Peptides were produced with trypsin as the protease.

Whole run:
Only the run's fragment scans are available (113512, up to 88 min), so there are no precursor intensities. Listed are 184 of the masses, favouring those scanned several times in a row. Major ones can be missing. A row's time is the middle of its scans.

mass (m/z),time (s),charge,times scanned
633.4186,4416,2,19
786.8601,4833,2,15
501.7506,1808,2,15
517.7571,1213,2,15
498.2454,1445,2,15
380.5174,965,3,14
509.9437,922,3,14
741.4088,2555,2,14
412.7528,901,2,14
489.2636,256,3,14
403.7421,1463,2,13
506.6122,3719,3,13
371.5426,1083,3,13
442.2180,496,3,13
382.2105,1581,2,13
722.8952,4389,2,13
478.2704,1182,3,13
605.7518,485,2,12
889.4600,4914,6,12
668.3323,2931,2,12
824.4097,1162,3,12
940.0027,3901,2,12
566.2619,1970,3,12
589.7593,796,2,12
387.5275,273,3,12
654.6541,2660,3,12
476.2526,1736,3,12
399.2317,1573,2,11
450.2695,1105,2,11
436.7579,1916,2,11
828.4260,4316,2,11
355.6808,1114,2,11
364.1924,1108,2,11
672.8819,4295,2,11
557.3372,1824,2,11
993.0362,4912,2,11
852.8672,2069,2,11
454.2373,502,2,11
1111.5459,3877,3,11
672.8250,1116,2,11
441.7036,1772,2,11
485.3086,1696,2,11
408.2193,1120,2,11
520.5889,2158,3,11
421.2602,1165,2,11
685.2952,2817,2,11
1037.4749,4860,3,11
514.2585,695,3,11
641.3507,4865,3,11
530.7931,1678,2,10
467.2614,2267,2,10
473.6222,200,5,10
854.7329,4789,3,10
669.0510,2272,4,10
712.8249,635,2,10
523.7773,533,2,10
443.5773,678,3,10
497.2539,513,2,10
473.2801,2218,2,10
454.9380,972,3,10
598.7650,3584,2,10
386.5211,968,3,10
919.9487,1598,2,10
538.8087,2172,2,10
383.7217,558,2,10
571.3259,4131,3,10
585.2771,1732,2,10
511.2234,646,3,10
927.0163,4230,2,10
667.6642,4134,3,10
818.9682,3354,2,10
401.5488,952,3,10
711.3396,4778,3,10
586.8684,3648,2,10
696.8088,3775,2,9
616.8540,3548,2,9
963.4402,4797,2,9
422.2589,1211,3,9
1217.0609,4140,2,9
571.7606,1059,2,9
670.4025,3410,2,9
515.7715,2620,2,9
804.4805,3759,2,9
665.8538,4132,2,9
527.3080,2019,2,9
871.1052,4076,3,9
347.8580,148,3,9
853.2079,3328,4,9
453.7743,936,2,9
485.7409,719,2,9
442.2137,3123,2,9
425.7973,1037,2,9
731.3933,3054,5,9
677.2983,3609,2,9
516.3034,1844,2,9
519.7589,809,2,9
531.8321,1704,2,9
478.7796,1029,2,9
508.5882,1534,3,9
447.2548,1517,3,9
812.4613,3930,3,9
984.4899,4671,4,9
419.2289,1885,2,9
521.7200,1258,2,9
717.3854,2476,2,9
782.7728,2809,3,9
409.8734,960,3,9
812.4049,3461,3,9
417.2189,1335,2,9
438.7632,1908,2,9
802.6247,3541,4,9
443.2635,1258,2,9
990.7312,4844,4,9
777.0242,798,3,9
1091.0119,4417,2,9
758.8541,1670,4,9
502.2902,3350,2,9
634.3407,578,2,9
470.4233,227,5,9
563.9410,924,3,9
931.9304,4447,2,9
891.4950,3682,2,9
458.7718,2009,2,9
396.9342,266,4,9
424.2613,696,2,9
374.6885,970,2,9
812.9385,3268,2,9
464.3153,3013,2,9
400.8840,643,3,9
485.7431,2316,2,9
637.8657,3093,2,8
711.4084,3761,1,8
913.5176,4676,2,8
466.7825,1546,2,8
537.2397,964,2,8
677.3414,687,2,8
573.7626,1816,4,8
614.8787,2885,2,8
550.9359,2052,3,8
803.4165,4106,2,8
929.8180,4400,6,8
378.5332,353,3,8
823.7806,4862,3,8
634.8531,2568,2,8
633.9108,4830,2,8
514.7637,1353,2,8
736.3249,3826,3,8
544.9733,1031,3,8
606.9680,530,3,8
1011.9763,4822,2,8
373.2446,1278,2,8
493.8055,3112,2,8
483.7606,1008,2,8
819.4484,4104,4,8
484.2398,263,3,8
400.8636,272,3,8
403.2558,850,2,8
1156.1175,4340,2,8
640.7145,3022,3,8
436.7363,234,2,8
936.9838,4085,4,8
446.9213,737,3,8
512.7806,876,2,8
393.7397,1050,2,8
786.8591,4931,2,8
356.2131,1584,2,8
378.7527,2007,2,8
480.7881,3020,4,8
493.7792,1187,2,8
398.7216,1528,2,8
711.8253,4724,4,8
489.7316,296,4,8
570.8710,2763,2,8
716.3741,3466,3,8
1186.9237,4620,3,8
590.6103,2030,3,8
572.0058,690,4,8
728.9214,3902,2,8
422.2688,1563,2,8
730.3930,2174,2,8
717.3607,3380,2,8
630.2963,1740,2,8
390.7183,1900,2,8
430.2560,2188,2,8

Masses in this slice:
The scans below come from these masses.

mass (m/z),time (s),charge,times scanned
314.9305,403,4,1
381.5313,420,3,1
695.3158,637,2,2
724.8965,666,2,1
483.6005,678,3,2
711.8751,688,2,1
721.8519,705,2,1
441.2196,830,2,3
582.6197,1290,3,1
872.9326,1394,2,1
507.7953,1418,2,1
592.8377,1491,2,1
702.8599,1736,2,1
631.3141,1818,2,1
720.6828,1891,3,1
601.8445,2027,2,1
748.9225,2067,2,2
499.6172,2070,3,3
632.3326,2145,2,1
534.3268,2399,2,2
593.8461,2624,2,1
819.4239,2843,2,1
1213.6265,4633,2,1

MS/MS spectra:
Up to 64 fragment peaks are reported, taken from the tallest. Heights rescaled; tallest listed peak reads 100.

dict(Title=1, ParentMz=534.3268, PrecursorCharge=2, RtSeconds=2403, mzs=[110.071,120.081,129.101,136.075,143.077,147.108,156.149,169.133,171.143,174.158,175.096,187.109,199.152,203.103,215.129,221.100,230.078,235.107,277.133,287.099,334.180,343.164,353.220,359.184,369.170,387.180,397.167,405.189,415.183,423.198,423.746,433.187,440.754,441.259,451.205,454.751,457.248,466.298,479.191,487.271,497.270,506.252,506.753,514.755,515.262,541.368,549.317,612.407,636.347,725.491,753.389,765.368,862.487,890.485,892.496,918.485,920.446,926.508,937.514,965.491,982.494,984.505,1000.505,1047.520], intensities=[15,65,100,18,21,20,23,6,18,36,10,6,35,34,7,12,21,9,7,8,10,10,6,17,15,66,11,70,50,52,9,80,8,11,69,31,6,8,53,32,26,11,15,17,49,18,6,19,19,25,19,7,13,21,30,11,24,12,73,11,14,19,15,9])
Interpreted peaks: 541.37 y5, 612.41 y6 +A, 725.49 y7 +I, 230.08 b2 +ND, 343.16 b3 +I, 129.10 y1-18
Interpretation: NDIIAPALIK
Probability correct: 65%
Next best: other - 35%

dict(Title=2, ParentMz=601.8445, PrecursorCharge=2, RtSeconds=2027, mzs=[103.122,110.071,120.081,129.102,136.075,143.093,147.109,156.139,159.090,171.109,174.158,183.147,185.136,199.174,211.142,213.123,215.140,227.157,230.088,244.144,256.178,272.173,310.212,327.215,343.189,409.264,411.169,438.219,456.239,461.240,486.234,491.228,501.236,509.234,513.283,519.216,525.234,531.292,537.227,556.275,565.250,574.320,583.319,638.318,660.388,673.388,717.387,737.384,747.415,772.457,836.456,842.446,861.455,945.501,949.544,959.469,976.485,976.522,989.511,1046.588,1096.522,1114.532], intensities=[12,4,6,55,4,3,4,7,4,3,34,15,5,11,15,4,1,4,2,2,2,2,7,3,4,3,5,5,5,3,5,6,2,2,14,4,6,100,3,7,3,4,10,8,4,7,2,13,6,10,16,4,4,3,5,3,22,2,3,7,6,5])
Interpreted peaks: 525.23 y5, 638.32 y6 +I, 737.38 y7 +V, 836.46 y8 +V, 949.54 y9 +L, 1046.59 y10 +P, 574.32 y6-64, 673.39 y7-64, 772.46 y8-64, 129.10 a2, 310.21 VPL internal
Interpretation: GVPLVVISSGM(+15.99)K
Probability correct: 95%

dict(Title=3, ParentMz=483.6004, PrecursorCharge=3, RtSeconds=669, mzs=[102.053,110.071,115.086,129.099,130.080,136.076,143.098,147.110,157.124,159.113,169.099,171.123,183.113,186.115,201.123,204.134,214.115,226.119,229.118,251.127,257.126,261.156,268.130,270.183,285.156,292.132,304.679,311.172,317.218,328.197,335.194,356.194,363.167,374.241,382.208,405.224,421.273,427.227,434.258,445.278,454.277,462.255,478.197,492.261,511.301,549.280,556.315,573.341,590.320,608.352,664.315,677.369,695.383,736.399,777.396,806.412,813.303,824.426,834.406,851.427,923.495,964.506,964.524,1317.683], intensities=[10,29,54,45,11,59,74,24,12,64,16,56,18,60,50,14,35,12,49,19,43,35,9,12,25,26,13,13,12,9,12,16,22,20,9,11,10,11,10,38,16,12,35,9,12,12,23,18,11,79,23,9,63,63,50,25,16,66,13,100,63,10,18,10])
Interpreted peaks: 147.11 y1 +K, 204.13 y2 +G, 317.22 y3 +L, 159.11 y3(2+), 454.28 y4 +H, 511.30 y5 +G, 608.35 y6 +P, 304.68 y6(2+), 695.38 y7 +S, 824.43 y8 +E, 923.50 y9 +V, 462.26 y9(2+), 257.13 b3 +AAN, 356.19 b4 +V, 427.23 b5 +A, 677.37 y7-18, 806.41 y8-18, 736.40 b8-18, 115.09 a2, 328.20 a4, 270.18 VAV internal, 285.16 ANV internal, 405.22 PGHL internal, 110.07 Imm-H
Interpretation: AANVAVVESPGHLGK
Probability correct: 99%

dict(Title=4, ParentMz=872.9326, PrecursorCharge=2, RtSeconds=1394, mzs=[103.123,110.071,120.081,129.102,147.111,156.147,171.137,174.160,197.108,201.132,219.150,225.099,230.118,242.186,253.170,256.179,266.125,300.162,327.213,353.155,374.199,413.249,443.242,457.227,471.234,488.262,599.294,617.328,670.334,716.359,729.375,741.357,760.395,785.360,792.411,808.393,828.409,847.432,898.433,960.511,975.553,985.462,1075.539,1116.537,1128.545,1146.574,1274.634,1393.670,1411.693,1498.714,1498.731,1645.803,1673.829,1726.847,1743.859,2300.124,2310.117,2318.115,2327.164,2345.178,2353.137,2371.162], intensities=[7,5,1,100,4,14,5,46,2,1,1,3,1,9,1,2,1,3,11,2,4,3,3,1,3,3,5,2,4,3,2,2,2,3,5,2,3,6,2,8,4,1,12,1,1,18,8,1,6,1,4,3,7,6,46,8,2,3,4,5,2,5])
Interpreted peaks: 760.40 y7, 847.43 y8 +S, 960.51 y9 +L, 1075.54 y10 +D, 1146.57 y11 +A, 1274.63 y12 +Q, 1411.69 y13 +H, 1498.73 y14 +S, 1645.80 y15 +F, 471.23 b4, 599.29 b5 +Q, 670.33 b6 +A, 785.36 b7 +D, 898.43 b8 +L, 985.46 b9 +S, 1393.67 y13-18, 741.36 b14-18(2+), 219.15 a2, 443.24 a4, 353.16 SHQ internal, 110.07 Imm-H, 120.08 Imm-F
Interpretation: VFSHQADLSGITDQAR
Probability correct: 99%

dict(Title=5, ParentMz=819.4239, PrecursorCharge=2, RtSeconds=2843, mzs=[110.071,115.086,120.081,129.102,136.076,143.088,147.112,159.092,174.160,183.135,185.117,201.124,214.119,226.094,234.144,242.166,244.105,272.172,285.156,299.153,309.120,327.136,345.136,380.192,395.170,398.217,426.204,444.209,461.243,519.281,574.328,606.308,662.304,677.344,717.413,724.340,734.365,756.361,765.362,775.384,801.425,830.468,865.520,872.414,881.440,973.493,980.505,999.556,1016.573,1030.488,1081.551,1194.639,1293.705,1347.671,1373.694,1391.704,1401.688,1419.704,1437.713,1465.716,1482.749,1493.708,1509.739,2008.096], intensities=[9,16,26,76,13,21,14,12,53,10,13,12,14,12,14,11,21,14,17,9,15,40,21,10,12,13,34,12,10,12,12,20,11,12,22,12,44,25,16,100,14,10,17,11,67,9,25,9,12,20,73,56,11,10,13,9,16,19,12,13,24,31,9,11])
Interpreted peaks: 147.11 y1 +K, 234.14 y2 +S, 519.28 y5 +GDL, 606.31 y6 +S, 677.34 y7 +A, 734.37 y8 +G, 881.44 y9 +F, 980.51 y10 +V, 1081.55 y11 +T, 1194.64 y12 +I, 1293.71 y13 +V, 345.14 b3 +ENT, 444.21 b4 +V, 129.10 y1-18, 426.20 b4-18, 120.08 Imm-F
Interpretation: ENTVITVFGASGDLSK
Probability correct: 99%

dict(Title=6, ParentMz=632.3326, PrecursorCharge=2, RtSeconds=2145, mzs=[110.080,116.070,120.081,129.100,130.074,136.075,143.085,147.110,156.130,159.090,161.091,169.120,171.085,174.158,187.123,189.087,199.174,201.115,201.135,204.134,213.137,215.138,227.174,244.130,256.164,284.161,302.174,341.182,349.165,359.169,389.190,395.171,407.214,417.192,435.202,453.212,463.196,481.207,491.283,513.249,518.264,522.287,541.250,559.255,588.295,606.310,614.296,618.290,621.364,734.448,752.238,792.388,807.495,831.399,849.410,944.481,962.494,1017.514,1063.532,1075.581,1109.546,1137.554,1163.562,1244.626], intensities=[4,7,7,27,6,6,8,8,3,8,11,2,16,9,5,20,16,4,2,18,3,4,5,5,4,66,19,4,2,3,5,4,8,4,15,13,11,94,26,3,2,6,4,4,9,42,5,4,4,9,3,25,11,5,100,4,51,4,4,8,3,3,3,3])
Interpreted peaks: 204.13 y2 +GK, 491.28 y5 +STV, 606.31 y6 +N(+0.98), 792.39 y7 +W, 849.41 y8 +G, 962.49 y9 +I, 1075.58 y10 +I, 189.09 b2 +ST, 302.17 b3 +I, 588.30 y6-18, 831.40 y8-18, 944.48 y9-18, 284.16 b3-18, 161.09 a2, 215.14 TI internal, 227.17 II internal, 159.09 Imm-W
Interpretation: STIIGWN(+0.98)STVGK
Probability correct: 99%

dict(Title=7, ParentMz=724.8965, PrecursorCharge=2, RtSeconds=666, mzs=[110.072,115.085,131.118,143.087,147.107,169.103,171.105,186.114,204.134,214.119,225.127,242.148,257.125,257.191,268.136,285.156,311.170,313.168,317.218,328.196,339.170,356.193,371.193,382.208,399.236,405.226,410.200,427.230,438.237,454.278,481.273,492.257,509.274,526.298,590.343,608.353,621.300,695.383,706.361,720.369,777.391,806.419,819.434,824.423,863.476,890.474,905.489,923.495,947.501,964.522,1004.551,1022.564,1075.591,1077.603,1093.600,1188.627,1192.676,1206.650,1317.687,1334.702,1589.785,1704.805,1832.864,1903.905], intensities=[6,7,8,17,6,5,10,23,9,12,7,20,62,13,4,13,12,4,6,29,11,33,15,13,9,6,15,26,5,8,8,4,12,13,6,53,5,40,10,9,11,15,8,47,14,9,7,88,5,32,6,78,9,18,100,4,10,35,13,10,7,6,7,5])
The same neutral mass as scan 3, at another charge and at about the same time. The peaks in common include scan 3's b5, y2, y3, y4, y6, y7, y8 and y9.
Interpreted peaks: 204.13 y2 +GK, 317.22 y3 +L, 454.28 y4 +H, 608.35 y6 +PG, 695.38 y7 +S, 824.42 y8 +E, 923.50 y9 +V, 1022.56 y10 +V, 1093.60 y11 +A, 1192.68 y12 +V, 257.13 b3 +AAN, 356.19 b4 +V, 427.23 b5 +A, 526.30 b6 +V, 806.42 y8-18, 905.49 y9-18, 1004.55 y10-18, 1075.59 y11-18, 339.17 b4-17, 410.20 b5-17, 509.27 b6-17, 115.09 a2, 328.20 a4, 399.24 a5, 214.12 NV internal, 285.16 ANV internal, 405.23 PGHL internal, 110.07 Imm-H
Interpretation: AANVAVVESPGHLGK
Probability correct: 99%

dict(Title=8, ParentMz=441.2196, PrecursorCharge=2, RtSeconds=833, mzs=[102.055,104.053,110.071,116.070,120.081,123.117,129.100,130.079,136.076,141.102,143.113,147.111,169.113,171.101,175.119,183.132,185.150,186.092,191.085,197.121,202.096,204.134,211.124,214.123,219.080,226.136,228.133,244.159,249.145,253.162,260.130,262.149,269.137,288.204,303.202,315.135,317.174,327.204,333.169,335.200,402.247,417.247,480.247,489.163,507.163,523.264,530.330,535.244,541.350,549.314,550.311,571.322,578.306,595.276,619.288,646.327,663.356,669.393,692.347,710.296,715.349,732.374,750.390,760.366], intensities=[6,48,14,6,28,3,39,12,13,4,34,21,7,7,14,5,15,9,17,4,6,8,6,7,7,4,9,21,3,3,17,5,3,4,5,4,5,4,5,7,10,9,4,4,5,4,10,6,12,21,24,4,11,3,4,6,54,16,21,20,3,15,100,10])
Interpreted peaks: 175.12 y1 +R, 288.20 y2 +I, 402.25 y3 +N, 549.31 y4 +F, 663.36 y5 +N, 750.39 y6 +S, 219.08 b2 +MS, 646.33 y5-17, 732.37 y6-18, 191.09 a2, 104.05 Imm-M, 120.08 Imm-F
Interpretation: MSNFNIR
Probability correct: 99%

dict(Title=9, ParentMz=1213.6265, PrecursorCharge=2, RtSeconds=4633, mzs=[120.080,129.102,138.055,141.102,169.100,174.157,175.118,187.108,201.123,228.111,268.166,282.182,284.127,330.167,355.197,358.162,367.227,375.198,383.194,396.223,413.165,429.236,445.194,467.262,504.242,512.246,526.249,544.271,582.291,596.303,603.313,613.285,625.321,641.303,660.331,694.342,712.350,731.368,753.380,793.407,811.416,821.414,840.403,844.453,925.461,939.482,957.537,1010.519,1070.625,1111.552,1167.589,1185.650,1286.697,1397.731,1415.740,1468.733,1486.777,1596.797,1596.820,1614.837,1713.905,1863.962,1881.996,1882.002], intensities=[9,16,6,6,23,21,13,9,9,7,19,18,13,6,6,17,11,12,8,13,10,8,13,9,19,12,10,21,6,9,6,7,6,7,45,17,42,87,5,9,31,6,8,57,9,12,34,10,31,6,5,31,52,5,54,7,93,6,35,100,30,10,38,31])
Interpreted peaks: 175.12 y1 +R, 375.20 y3 +AE, 504.24 y4 +E, 603.31 y5 +V, 660.33 y6 +G, 731.37 y7 +A, 844.45 y8 +I, 957.54 y9 +L, 1070.63 y10 +L, 1185.65 y11 +D, 1286.70 y12 +T, 1415.74 y13 +E, 1486.78 y14 +A, 1614.84 y15 +Q, 1713.91 y16 +V, 1882.00 y18 +PA, 187.11 b2 +VS, 429.24 b4 +IE, 712.35 b7 +DPA, 811.42 b8 +V, 939.48 b9 +Q, 1010.52 b10 +A, 1468.73 b14, 1397.73 y13-18, 1596.82 y15-18, 1111.55 y21-17(2+), 169.10 b2-18, 282.18 b3-18, 526.25 b5-18, 694.34 b7-18, 793.41 b8-18, 201.12 SI internal, 268.17 PAV internal, 284.13 DPA internal, 330.17 SIE internal, 358.16 IED internal, 383.19 DPAV internal, 396.22 PAVQ internal, 413.17 EDPA internal, 445.19 SIED internal, 467.26 PAVQA internal, 596.30 PAVQAE internal
Interpretation: VSIEDPAVQAETDLLIAGVEAER with an M+1 precursor
Probability correct: 99%

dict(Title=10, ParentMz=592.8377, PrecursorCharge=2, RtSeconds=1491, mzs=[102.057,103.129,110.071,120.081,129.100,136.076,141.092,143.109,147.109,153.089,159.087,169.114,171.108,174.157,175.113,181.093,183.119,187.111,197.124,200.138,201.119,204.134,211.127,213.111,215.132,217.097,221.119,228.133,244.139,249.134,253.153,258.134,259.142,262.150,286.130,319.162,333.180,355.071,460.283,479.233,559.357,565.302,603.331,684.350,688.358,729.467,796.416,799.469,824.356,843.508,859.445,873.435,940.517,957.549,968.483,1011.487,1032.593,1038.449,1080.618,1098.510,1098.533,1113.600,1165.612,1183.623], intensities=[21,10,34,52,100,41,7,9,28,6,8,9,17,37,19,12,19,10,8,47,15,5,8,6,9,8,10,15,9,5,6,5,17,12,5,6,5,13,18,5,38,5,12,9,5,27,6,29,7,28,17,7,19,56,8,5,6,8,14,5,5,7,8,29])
Interpreted peaks: 460.28 y4, 559.36 y5 +V, 729.47 y7 +GI, 843.51 y8 +N, 957.55 y9 +N, 228.13 b2 +NL, 796.42 b8, 940.52 y9-17, 200.14 a2
Interpretation: NLNNGIVATIR
Probability correct: 90%

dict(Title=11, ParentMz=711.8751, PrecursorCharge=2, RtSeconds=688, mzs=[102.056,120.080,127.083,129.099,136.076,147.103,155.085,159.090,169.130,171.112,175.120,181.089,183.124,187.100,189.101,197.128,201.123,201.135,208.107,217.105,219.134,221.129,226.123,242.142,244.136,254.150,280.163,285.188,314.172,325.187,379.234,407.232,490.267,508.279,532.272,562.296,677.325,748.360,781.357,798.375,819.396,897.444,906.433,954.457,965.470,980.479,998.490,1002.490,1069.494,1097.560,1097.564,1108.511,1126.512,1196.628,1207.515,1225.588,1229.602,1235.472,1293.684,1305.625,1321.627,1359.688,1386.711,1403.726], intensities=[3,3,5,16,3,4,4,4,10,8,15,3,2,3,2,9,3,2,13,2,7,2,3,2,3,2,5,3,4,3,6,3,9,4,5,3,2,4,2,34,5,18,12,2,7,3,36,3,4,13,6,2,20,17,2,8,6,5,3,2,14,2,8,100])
Interpreted peaks: 175.12 y1 +R, 532.27 y4 +ELD, 798.38 y6 +HE, 897.44 y7 +V, 998.49 y8 +T, 1097.56 y9 +V, 1196.63 y10 +V, 1293.68 y11 +P, 325.19 b3 +QPV, 980.48 y8-18, 208.11 b2-18, 407.23 b4-17, 508.28 b5-17, 1002.49 b9-17, 102.06 Imm-E
Interpretation: QPVVTVHEELDR with an M+1 precursor
Probability correct: 99%

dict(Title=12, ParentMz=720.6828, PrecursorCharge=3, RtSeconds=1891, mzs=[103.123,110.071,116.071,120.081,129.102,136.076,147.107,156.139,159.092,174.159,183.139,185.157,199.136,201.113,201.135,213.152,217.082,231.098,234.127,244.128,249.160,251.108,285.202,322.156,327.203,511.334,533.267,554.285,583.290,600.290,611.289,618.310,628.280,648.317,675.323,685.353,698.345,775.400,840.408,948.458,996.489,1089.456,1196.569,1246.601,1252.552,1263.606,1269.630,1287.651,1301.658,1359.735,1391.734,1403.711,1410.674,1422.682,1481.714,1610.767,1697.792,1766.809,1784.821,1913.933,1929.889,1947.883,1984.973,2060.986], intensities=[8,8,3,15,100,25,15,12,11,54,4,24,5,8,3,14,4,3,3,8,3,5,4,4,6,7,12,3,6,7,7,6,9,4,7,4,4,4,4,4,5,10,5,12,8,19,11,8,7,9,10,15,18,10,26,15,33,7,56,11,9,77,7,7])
Interpreted peaks: 533.27 y5, 1263.61 y11, 1410.67 y12 +F, 1481.71 y13 +A, 1610.77 y14 +E, 1697.79 y15 +S, 1784.82 y16 +S, 1947.88 y17 +Y, 2060.99 y18 +L, 1766.81 y16-18, 1929.89 y17-18, 217.08 SE internal, 120.08 Imm-F, 136.08 Imm-Y
Interpretation: VLYSSEAFPTNFRDSEAAR
Probability correct: 99%

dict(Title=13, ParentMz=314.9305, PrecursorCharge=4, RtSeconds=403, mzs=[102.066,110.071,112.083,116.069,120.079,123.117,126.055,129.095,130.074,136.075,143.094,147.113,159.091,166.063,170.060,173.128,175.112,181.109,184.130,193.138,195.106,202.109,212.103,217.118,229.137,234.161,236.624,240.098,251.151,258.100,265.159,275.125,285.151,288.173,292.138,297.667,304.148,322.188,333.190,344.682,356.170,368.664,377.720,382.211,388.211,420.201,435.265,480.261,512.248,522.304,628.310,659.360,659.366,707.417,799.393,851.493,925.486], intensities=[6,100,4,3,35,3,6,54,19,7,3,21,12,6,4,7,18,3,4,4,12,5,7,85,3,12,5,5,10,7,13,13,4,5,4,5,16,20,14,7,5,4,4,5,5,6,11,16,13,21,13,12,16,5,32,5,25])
Interpreted peaks: 322.19 y2 +FR, 435.27 y3 +L, 522.30 y4 +S, 659.36 y5 +H, 251.15 b2 +LH, 388.21 b3 +H, 130.07 b3(3+), 377.72 y6-18(2+), 851.49 y7-18, 110.07 Imm-H, 120.08 Imm-F
Interpretation: LHHPLHSLFR
Probability correct: 80%
Next best: other - 20%

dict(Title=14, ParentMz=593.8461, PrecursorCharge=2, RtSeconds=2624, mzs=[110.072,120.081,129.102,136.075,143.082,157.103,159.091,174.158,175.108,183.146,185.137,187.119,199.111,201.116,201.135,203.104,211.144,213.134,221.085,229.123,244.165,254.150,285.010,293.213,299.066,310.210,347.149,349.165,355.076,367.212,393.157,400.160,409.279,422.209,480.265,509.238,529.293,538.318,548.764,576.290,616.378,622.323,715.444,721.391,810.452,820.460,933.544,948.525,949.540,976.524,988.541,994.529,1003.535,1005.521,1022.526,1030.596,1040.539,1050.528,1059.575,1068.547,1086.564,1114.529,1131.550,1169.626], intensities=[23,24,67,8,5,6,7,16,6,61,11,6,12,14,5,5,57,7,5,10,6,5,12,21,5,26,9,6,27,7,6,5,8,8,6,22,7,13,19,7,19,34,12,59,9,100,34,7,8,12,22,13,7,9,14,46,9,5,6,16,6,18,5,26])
Relative to scan 2, the neutral mass is about 16.00 Da lighter. Moved by the same mass: scan 2's y5 to 509.24, y6 to 622.32, y7 to 721.39, y8 to 820.46, y9 to 933.54.
Interpreted peaks: 422.21 y4, 509.24 y5 +S, 622.32 y6 +I, 721.39 y7 +V, 820.46 y8 +V, 933.54 y9 +L, 1030.60 y10 +P, 254.15 b3 +GVP, 129.10 a2, 409.28 VPLV internal
Interpretation: GVPLVVISSGMK
Probability correct: 99%

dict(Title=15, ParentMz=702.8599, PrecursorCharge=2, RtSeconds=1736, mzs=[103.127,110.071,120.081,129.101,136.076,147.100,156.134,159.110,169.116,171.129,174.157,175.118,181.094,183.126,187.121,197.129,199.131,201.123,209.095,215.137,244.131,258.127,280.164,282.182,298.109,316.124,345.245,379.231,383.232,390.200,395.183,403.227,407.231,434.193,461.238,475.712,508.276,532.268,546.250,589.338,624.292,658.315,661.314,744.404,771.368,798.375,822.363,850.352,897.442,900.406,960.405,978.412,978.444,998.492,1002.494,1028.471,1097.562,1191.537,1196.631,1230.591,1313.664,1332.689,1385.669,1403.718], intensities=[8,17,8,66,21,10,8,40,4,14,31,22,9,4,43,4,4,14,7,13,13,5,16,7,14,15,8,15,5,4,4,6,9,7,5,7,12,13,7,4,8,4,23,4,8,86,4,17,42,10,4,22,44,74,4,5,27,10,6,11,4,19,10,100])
Interpreted peaks: 175.12 y1 +R, 403.23 y3 +LD, 532.27 y4 +E, 661.31 y5 +E, 798.38 y6 +H, 897.44 y7 +V, 998.49 y8 +T, 1097.56 y9 +V, 1196.63 y10 +V, 209.10 b2 +(-17.03)-QP, 407.23 b4 +VV, 508.28 b5 +T, 744.40 b7 +VH, 1002.49 b9 +EE, 1230.59 b11 +LD, 390.20 b4-17, 589.34 b6-18, 181.09 a2, 280.16 a3, 379.23 a4, 110.07 Imm-H
Interpretation: (-17.03)-QPVVTVHEELDR
Probability correct: 99%

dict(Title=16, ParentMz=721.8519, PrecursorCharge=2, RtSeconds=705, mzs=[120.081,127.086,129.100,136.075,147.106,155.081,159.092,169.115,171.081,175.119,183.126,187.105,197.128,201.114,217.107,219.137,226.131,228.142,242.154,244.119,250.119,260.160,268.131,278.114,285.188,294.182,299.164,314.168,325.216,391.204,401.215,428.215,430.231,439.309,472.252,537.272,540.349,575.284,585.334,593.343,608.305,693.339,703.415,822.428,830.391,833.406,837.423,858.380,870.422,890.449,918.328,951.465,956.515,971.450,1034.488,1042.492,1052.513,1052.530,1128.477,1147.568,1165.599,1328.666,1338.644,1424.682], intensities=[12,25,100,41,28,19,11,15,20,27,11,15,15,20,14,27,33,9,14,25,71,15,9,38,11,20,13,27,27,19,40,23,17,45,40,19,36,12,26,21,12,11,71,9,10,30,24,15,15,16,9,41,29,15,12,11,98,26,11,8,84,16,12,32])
Interpreted peaks: 175.12 y1 +R, 401.22 y3 +PE, 472.25 y4 +A, 585.33 y5 +L, 837.42 y7 +DH, 951.47 y8 +N, 1052.51 y9 +T, 1165.60 y10 +L, 1328.67 y11 +Y, 278.11 b2 +NY, 391.20 b3 +L, 858.38 b7, 971.45 b8 +L, 1042.49 b9 +A, 250.12 a2, 136.08 Imm-Y
Interpretation: NYLTNDHLAPER
Probability correct: 99%

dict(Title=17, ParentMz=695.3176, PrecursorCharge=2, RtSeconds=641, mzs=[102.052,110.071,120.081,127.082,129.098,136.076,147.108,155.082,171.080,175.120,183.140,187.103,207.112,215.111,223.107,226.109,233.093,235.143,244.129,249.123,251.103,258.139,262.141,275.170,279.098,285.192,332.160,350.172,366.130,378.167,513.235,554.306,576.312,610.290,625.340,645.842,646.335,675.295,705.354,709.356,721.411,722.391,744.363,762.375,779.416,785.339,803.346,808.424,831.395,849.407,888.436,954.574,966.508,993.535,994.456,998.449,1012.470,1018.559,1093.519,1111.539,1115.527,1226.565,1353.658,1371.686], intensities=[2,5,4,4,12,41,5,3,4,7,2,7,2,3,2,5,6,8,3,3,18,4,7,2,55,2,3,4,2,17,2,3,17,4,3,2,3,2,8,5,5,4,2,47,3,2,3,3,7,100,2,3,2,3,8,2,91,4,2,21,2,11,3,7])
Interpreted peaks: 175.12 y1 +R, 576.31 y5, 705.35 y6 +E, 762.38 y7 +G, 849.41 y8 +S, 1012.47 y9 +Y, 1111.54 y10 +V, 1226.57 y11 +D, 279.10 b2 +YD, 378.17 b3 +V, 744.36 y7-18, 831.40 y8-18, 994.46 y9-18, 1093.52 y10-18, 251.10 a2, 350.17 a3, 136.08 Imm-Y
Interpretation: YDVYSGESQVSR
Probability correct: 99%

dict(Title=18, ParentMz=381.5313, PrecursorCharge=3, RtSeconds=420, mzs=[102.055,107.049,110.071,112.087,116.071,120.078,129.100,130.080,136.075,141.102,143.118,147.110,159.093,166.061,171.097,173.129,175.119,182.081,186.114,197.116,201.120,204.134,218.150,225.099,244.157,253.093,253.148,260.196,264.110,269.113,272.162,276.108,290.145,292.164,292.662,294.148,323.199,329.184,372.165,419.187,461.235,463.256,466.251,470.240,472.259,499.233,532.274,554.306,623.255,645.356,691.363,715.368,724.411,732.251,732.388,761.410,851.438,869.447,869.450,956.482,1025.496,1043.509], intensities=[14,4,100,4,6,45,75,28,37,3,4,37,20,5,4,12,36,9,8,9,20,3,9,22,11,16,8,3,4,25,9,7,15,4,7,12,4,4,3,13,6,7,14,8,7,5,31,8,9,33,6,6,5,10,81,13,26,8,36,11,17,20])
Interpreted peaks: 175.12 y1 +R, 290.15 y2 +D, 419.19 y3 +E, 532.27 y4 +L, 645.36 y5 +L, 732.39 y6 +S, 869.45 y7 +H, 956.48 y8 +S, 1043.51 y9 +S, 715.37 y6-17, 851.44 y7-18, 1025.50 y9-18, 102.06 Imm-E, 110.07 Imm-H, 112.09 Imm-R-17
Interpretation: VSSHSLLEDR
Probability correct: 99%

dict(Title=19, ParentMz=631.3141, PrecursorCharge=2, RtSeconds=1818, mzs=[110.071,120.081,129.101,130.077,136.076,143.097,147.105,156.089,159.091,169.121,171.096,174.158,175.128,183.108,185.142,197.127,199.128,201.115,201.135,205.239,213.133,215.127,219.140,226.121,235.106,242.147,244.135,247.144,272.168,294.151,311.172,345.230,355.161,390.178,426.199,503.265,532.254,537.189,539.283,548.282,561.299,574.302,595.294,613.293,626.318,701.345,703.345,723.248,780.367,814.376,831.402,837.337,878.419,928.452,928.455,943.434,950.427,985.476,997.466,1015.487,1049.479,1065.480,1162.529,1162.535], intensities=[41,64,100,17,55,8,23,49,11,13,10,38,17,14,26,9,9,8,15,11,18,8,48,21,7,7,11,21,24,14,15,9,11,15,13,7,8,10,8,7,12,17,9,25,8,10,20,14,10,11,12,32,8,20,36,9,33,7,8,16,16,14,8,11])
Interpreted peaks: 390.18 y3 +YAH, 503.27 y4 +I, 574.30 y5 +A, 703.35 y6 +E, 831.40 y7 +Q, 928.45 y8 +P, 1015.49 y9 +S, 247.14 b2 +VF, 814.38 y7-17, 997.47 y9-18, 355.16 PQE internal, 426.20 PQEA internal, 539.28 PQEAI internal, 110.07 Imm-H, 120.08 Imm-F, 136.08 Imm-Y
Interpretation: VFSPQEAIYAH
Probability correct: 99%

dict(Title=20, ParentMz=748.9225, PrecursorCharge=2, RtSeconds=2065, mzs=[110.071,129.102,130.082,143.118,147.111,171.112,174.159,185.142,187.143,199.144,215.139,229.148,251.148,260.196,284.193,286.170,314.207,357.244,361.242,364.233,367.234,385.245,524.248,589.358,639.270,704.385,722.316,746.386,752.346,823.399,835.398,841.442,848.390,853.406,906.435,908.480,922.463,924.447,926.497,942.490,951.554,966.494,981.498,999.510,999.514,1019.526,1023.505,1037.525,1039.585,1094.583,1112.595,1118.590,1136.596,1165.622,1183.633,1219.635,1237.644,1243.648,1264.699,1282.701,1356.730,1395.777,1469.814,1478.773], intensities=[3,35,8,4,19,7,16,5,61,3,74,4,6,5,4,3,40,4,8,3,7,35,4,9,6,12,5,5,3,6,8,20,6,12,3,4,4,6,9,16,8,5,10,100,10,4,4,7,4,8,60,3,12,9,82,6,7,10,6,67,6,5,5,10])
Interpreted peaks: 147.11 y1 +K, 260.20 y2 +I, 361.24 y3 +T, 589.36 y5 +LD, 704.39 y6 +D, 841.44 y7 +H, 942.49 y8 +T, 999.51 y9 +G, 1112.60 y10 +I, 1183.63 y11 +A, 1282.70 y12 +V, 1395.78 y13 +L, 215.14 b2 +TL, 314.21 b3 +V, 385.25 b4 +A, 908.48 b9, 1136.60 b11 +LD, 1237.64 b12 +T, 129.10 y1-18, 981.50 y9-18, 1094.58 y10-18, 1165.62 y11-18, 1264.70 y12-18, 367.23 b4-18, 1118.59 b11-18, 1219.64 b12-18, 187.14 a2, 143.12 VA-28 internal, 171.11 VA internal, 110.07 Imm-H
Interpretation: TLVAIGTHDLDTIK
Probability correct: 99%

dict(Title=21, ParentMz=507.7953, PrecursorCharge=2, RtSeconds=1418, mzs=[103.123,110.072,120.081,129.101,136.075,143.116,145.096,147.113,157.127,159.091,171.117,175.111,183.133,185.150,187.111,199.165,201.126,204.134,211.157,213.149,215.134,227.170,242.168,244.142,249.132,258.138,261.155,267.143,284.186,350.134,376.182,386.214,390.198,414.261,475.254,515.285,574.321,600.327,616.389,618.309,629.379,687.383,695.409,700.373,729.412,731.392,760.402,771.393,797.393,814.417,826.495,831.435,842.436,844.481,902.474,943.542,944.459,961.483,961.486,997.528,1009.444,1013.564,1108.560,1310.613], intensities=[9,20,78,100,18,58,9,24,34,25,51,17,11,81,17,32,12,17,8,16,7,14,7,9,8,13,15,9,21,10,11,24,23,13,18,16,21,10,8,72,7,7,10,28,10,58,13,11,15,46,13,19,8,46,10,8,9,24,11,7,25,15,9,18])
Interpreted peaks: 147.11 y1 +K, 204.13 y2 +G, 390.20 y4 +GE, 618.31 y6 +LD, 731.39 y7 +I, 844.48 y8 +I, 943.54 y9 +V, 129.10 y1-18, 187.11 y2-17, 143.12 a2
Interpretation: AVIILDGEGK
Probability correct: 99%

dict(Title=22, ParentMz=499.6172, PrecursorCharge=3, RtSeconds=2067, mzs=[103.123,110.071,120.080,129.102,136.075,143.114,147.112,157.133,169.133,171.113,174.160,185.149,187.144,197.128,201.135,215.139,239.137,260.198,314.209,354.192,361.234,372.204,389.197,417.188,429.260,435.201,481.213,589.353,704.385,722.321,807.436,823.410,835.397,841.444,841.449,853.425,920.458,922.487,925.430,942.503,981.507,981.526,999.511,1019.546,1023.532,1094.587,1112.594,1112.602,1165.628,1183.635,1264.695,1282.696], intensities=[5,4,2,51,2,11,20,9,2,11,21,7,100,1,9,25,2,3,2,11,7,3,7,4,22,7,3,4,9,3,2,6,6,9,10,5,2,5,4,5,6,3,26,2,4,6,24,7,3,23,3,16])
Same neutral mass as scan 20, at another charge and at about the same time. Shared peaks include that scan's y5, y6, y7, y8, y9, y10, y11 and y12.
Interpreted peaks: 147.11 y1 +K, 260.20 y2 +I, 589.35 y5 +LDT, 704.39 y6 +D, 841.44 y7 +H, 942.50 y8 +T, 999.51 y9 +G, 1112.59 y10 +I, 1183.64 y11 +A, 1282.70 y12 +V, 215.14 b2 +TL, 314.21 b3 +V, 129.10 y1-18, 981.51 y9-18, 1094.59 y10-18, 1165.63 y11-18, 1264.70 y12-18, 197.13 b2-18, 187.14 a2, 171.11 VA internal, 110.07 Imm-H
Interpretation: TLVAIGTHDLDTIK
Probability correct: 99%

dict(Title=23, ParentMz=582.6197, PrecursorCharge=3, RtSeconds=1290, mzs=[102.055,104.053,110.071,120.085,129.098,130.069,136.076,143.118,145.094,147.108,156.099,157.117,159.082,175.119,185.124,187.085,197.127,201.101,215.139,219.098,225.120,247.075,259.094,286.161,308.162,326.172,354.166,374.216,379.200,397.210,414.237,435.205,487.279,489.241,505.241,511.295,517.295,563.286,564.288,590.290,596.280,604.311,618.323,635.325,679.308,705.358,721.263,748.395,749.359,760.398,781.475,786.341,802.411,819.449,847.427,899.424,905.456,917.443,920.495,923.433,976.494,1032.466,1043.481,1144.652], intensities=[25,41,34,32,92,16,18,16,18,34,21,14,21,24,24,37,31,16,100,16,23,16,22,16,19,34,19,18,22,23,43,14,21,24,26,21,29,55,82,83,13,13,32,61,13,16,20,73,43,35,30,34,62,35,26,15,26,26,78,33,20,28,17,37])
Against scan 4, the neutral mass is about 0.99 Da heavier. The peaks in common include scan 4's y7 and y8. Shifted by that mass: that scan's b7 to 786.34, b8 to 899.42.
Interpreted peaks: 175.12 y1 +R, 374.22 y3 +QA, 489.24 y4 +D, 590.29 y5 +T, 760.40 y7 +GI, 847.43 y8 +S, 786.34 b7, 899.42 b8 +L, 1043.48 b10 +SG, 110.07 Imm-H
Interpretation: VFSHQ(+0.98)ADLSGITDQAR
Probability correct: 90%

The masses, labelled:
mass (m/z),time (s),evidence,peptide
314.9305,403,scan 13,LHHPLHSLFR (uncertain)
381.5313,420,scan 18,VSSHSLLEDR
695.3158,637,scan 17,YDVYSGESQVSR
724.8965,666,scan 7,AANVAVVESPGHLGK
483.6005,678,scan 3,AANVAVVESPGHLGK
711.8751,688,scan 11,QPVVTVHEELDR with an M+1 precursor
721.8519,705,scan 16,NYLTNDHLAPER
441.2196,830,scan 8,MSNFNIR
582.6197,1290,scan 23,VFSHQ(+0.98)ADLSGITDQAR
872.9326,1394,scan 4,VFSHQADLSGITDQAR
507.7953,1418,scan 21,AVIILDGEGK
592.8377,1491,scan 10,NLNNGIVATIR
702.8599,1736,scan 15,(-17.03)-QPVVTVHEELDR
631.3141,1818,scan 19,VFSPQEAIYAH
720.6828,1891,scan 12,VLYSSEAFPTNFRDSEAAR
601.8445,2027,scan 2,GVPLVVISSGM(+15.99)K
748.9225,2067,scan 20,TLVAIGTHDLDTIK
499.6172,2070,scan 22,TLVAIGTHDLDTIK
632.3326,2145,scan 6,STIIGWN(+0.98)STVGK
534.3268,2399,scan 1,NDIIAPALIK (uncertain)
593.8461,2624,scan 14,GVPLVVISSGMK
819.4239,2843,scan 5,ENTVITVFGASGDLSK
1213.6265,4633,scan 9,VSIEDPAVQAETDLLIAGVEAER with an M+1 precursor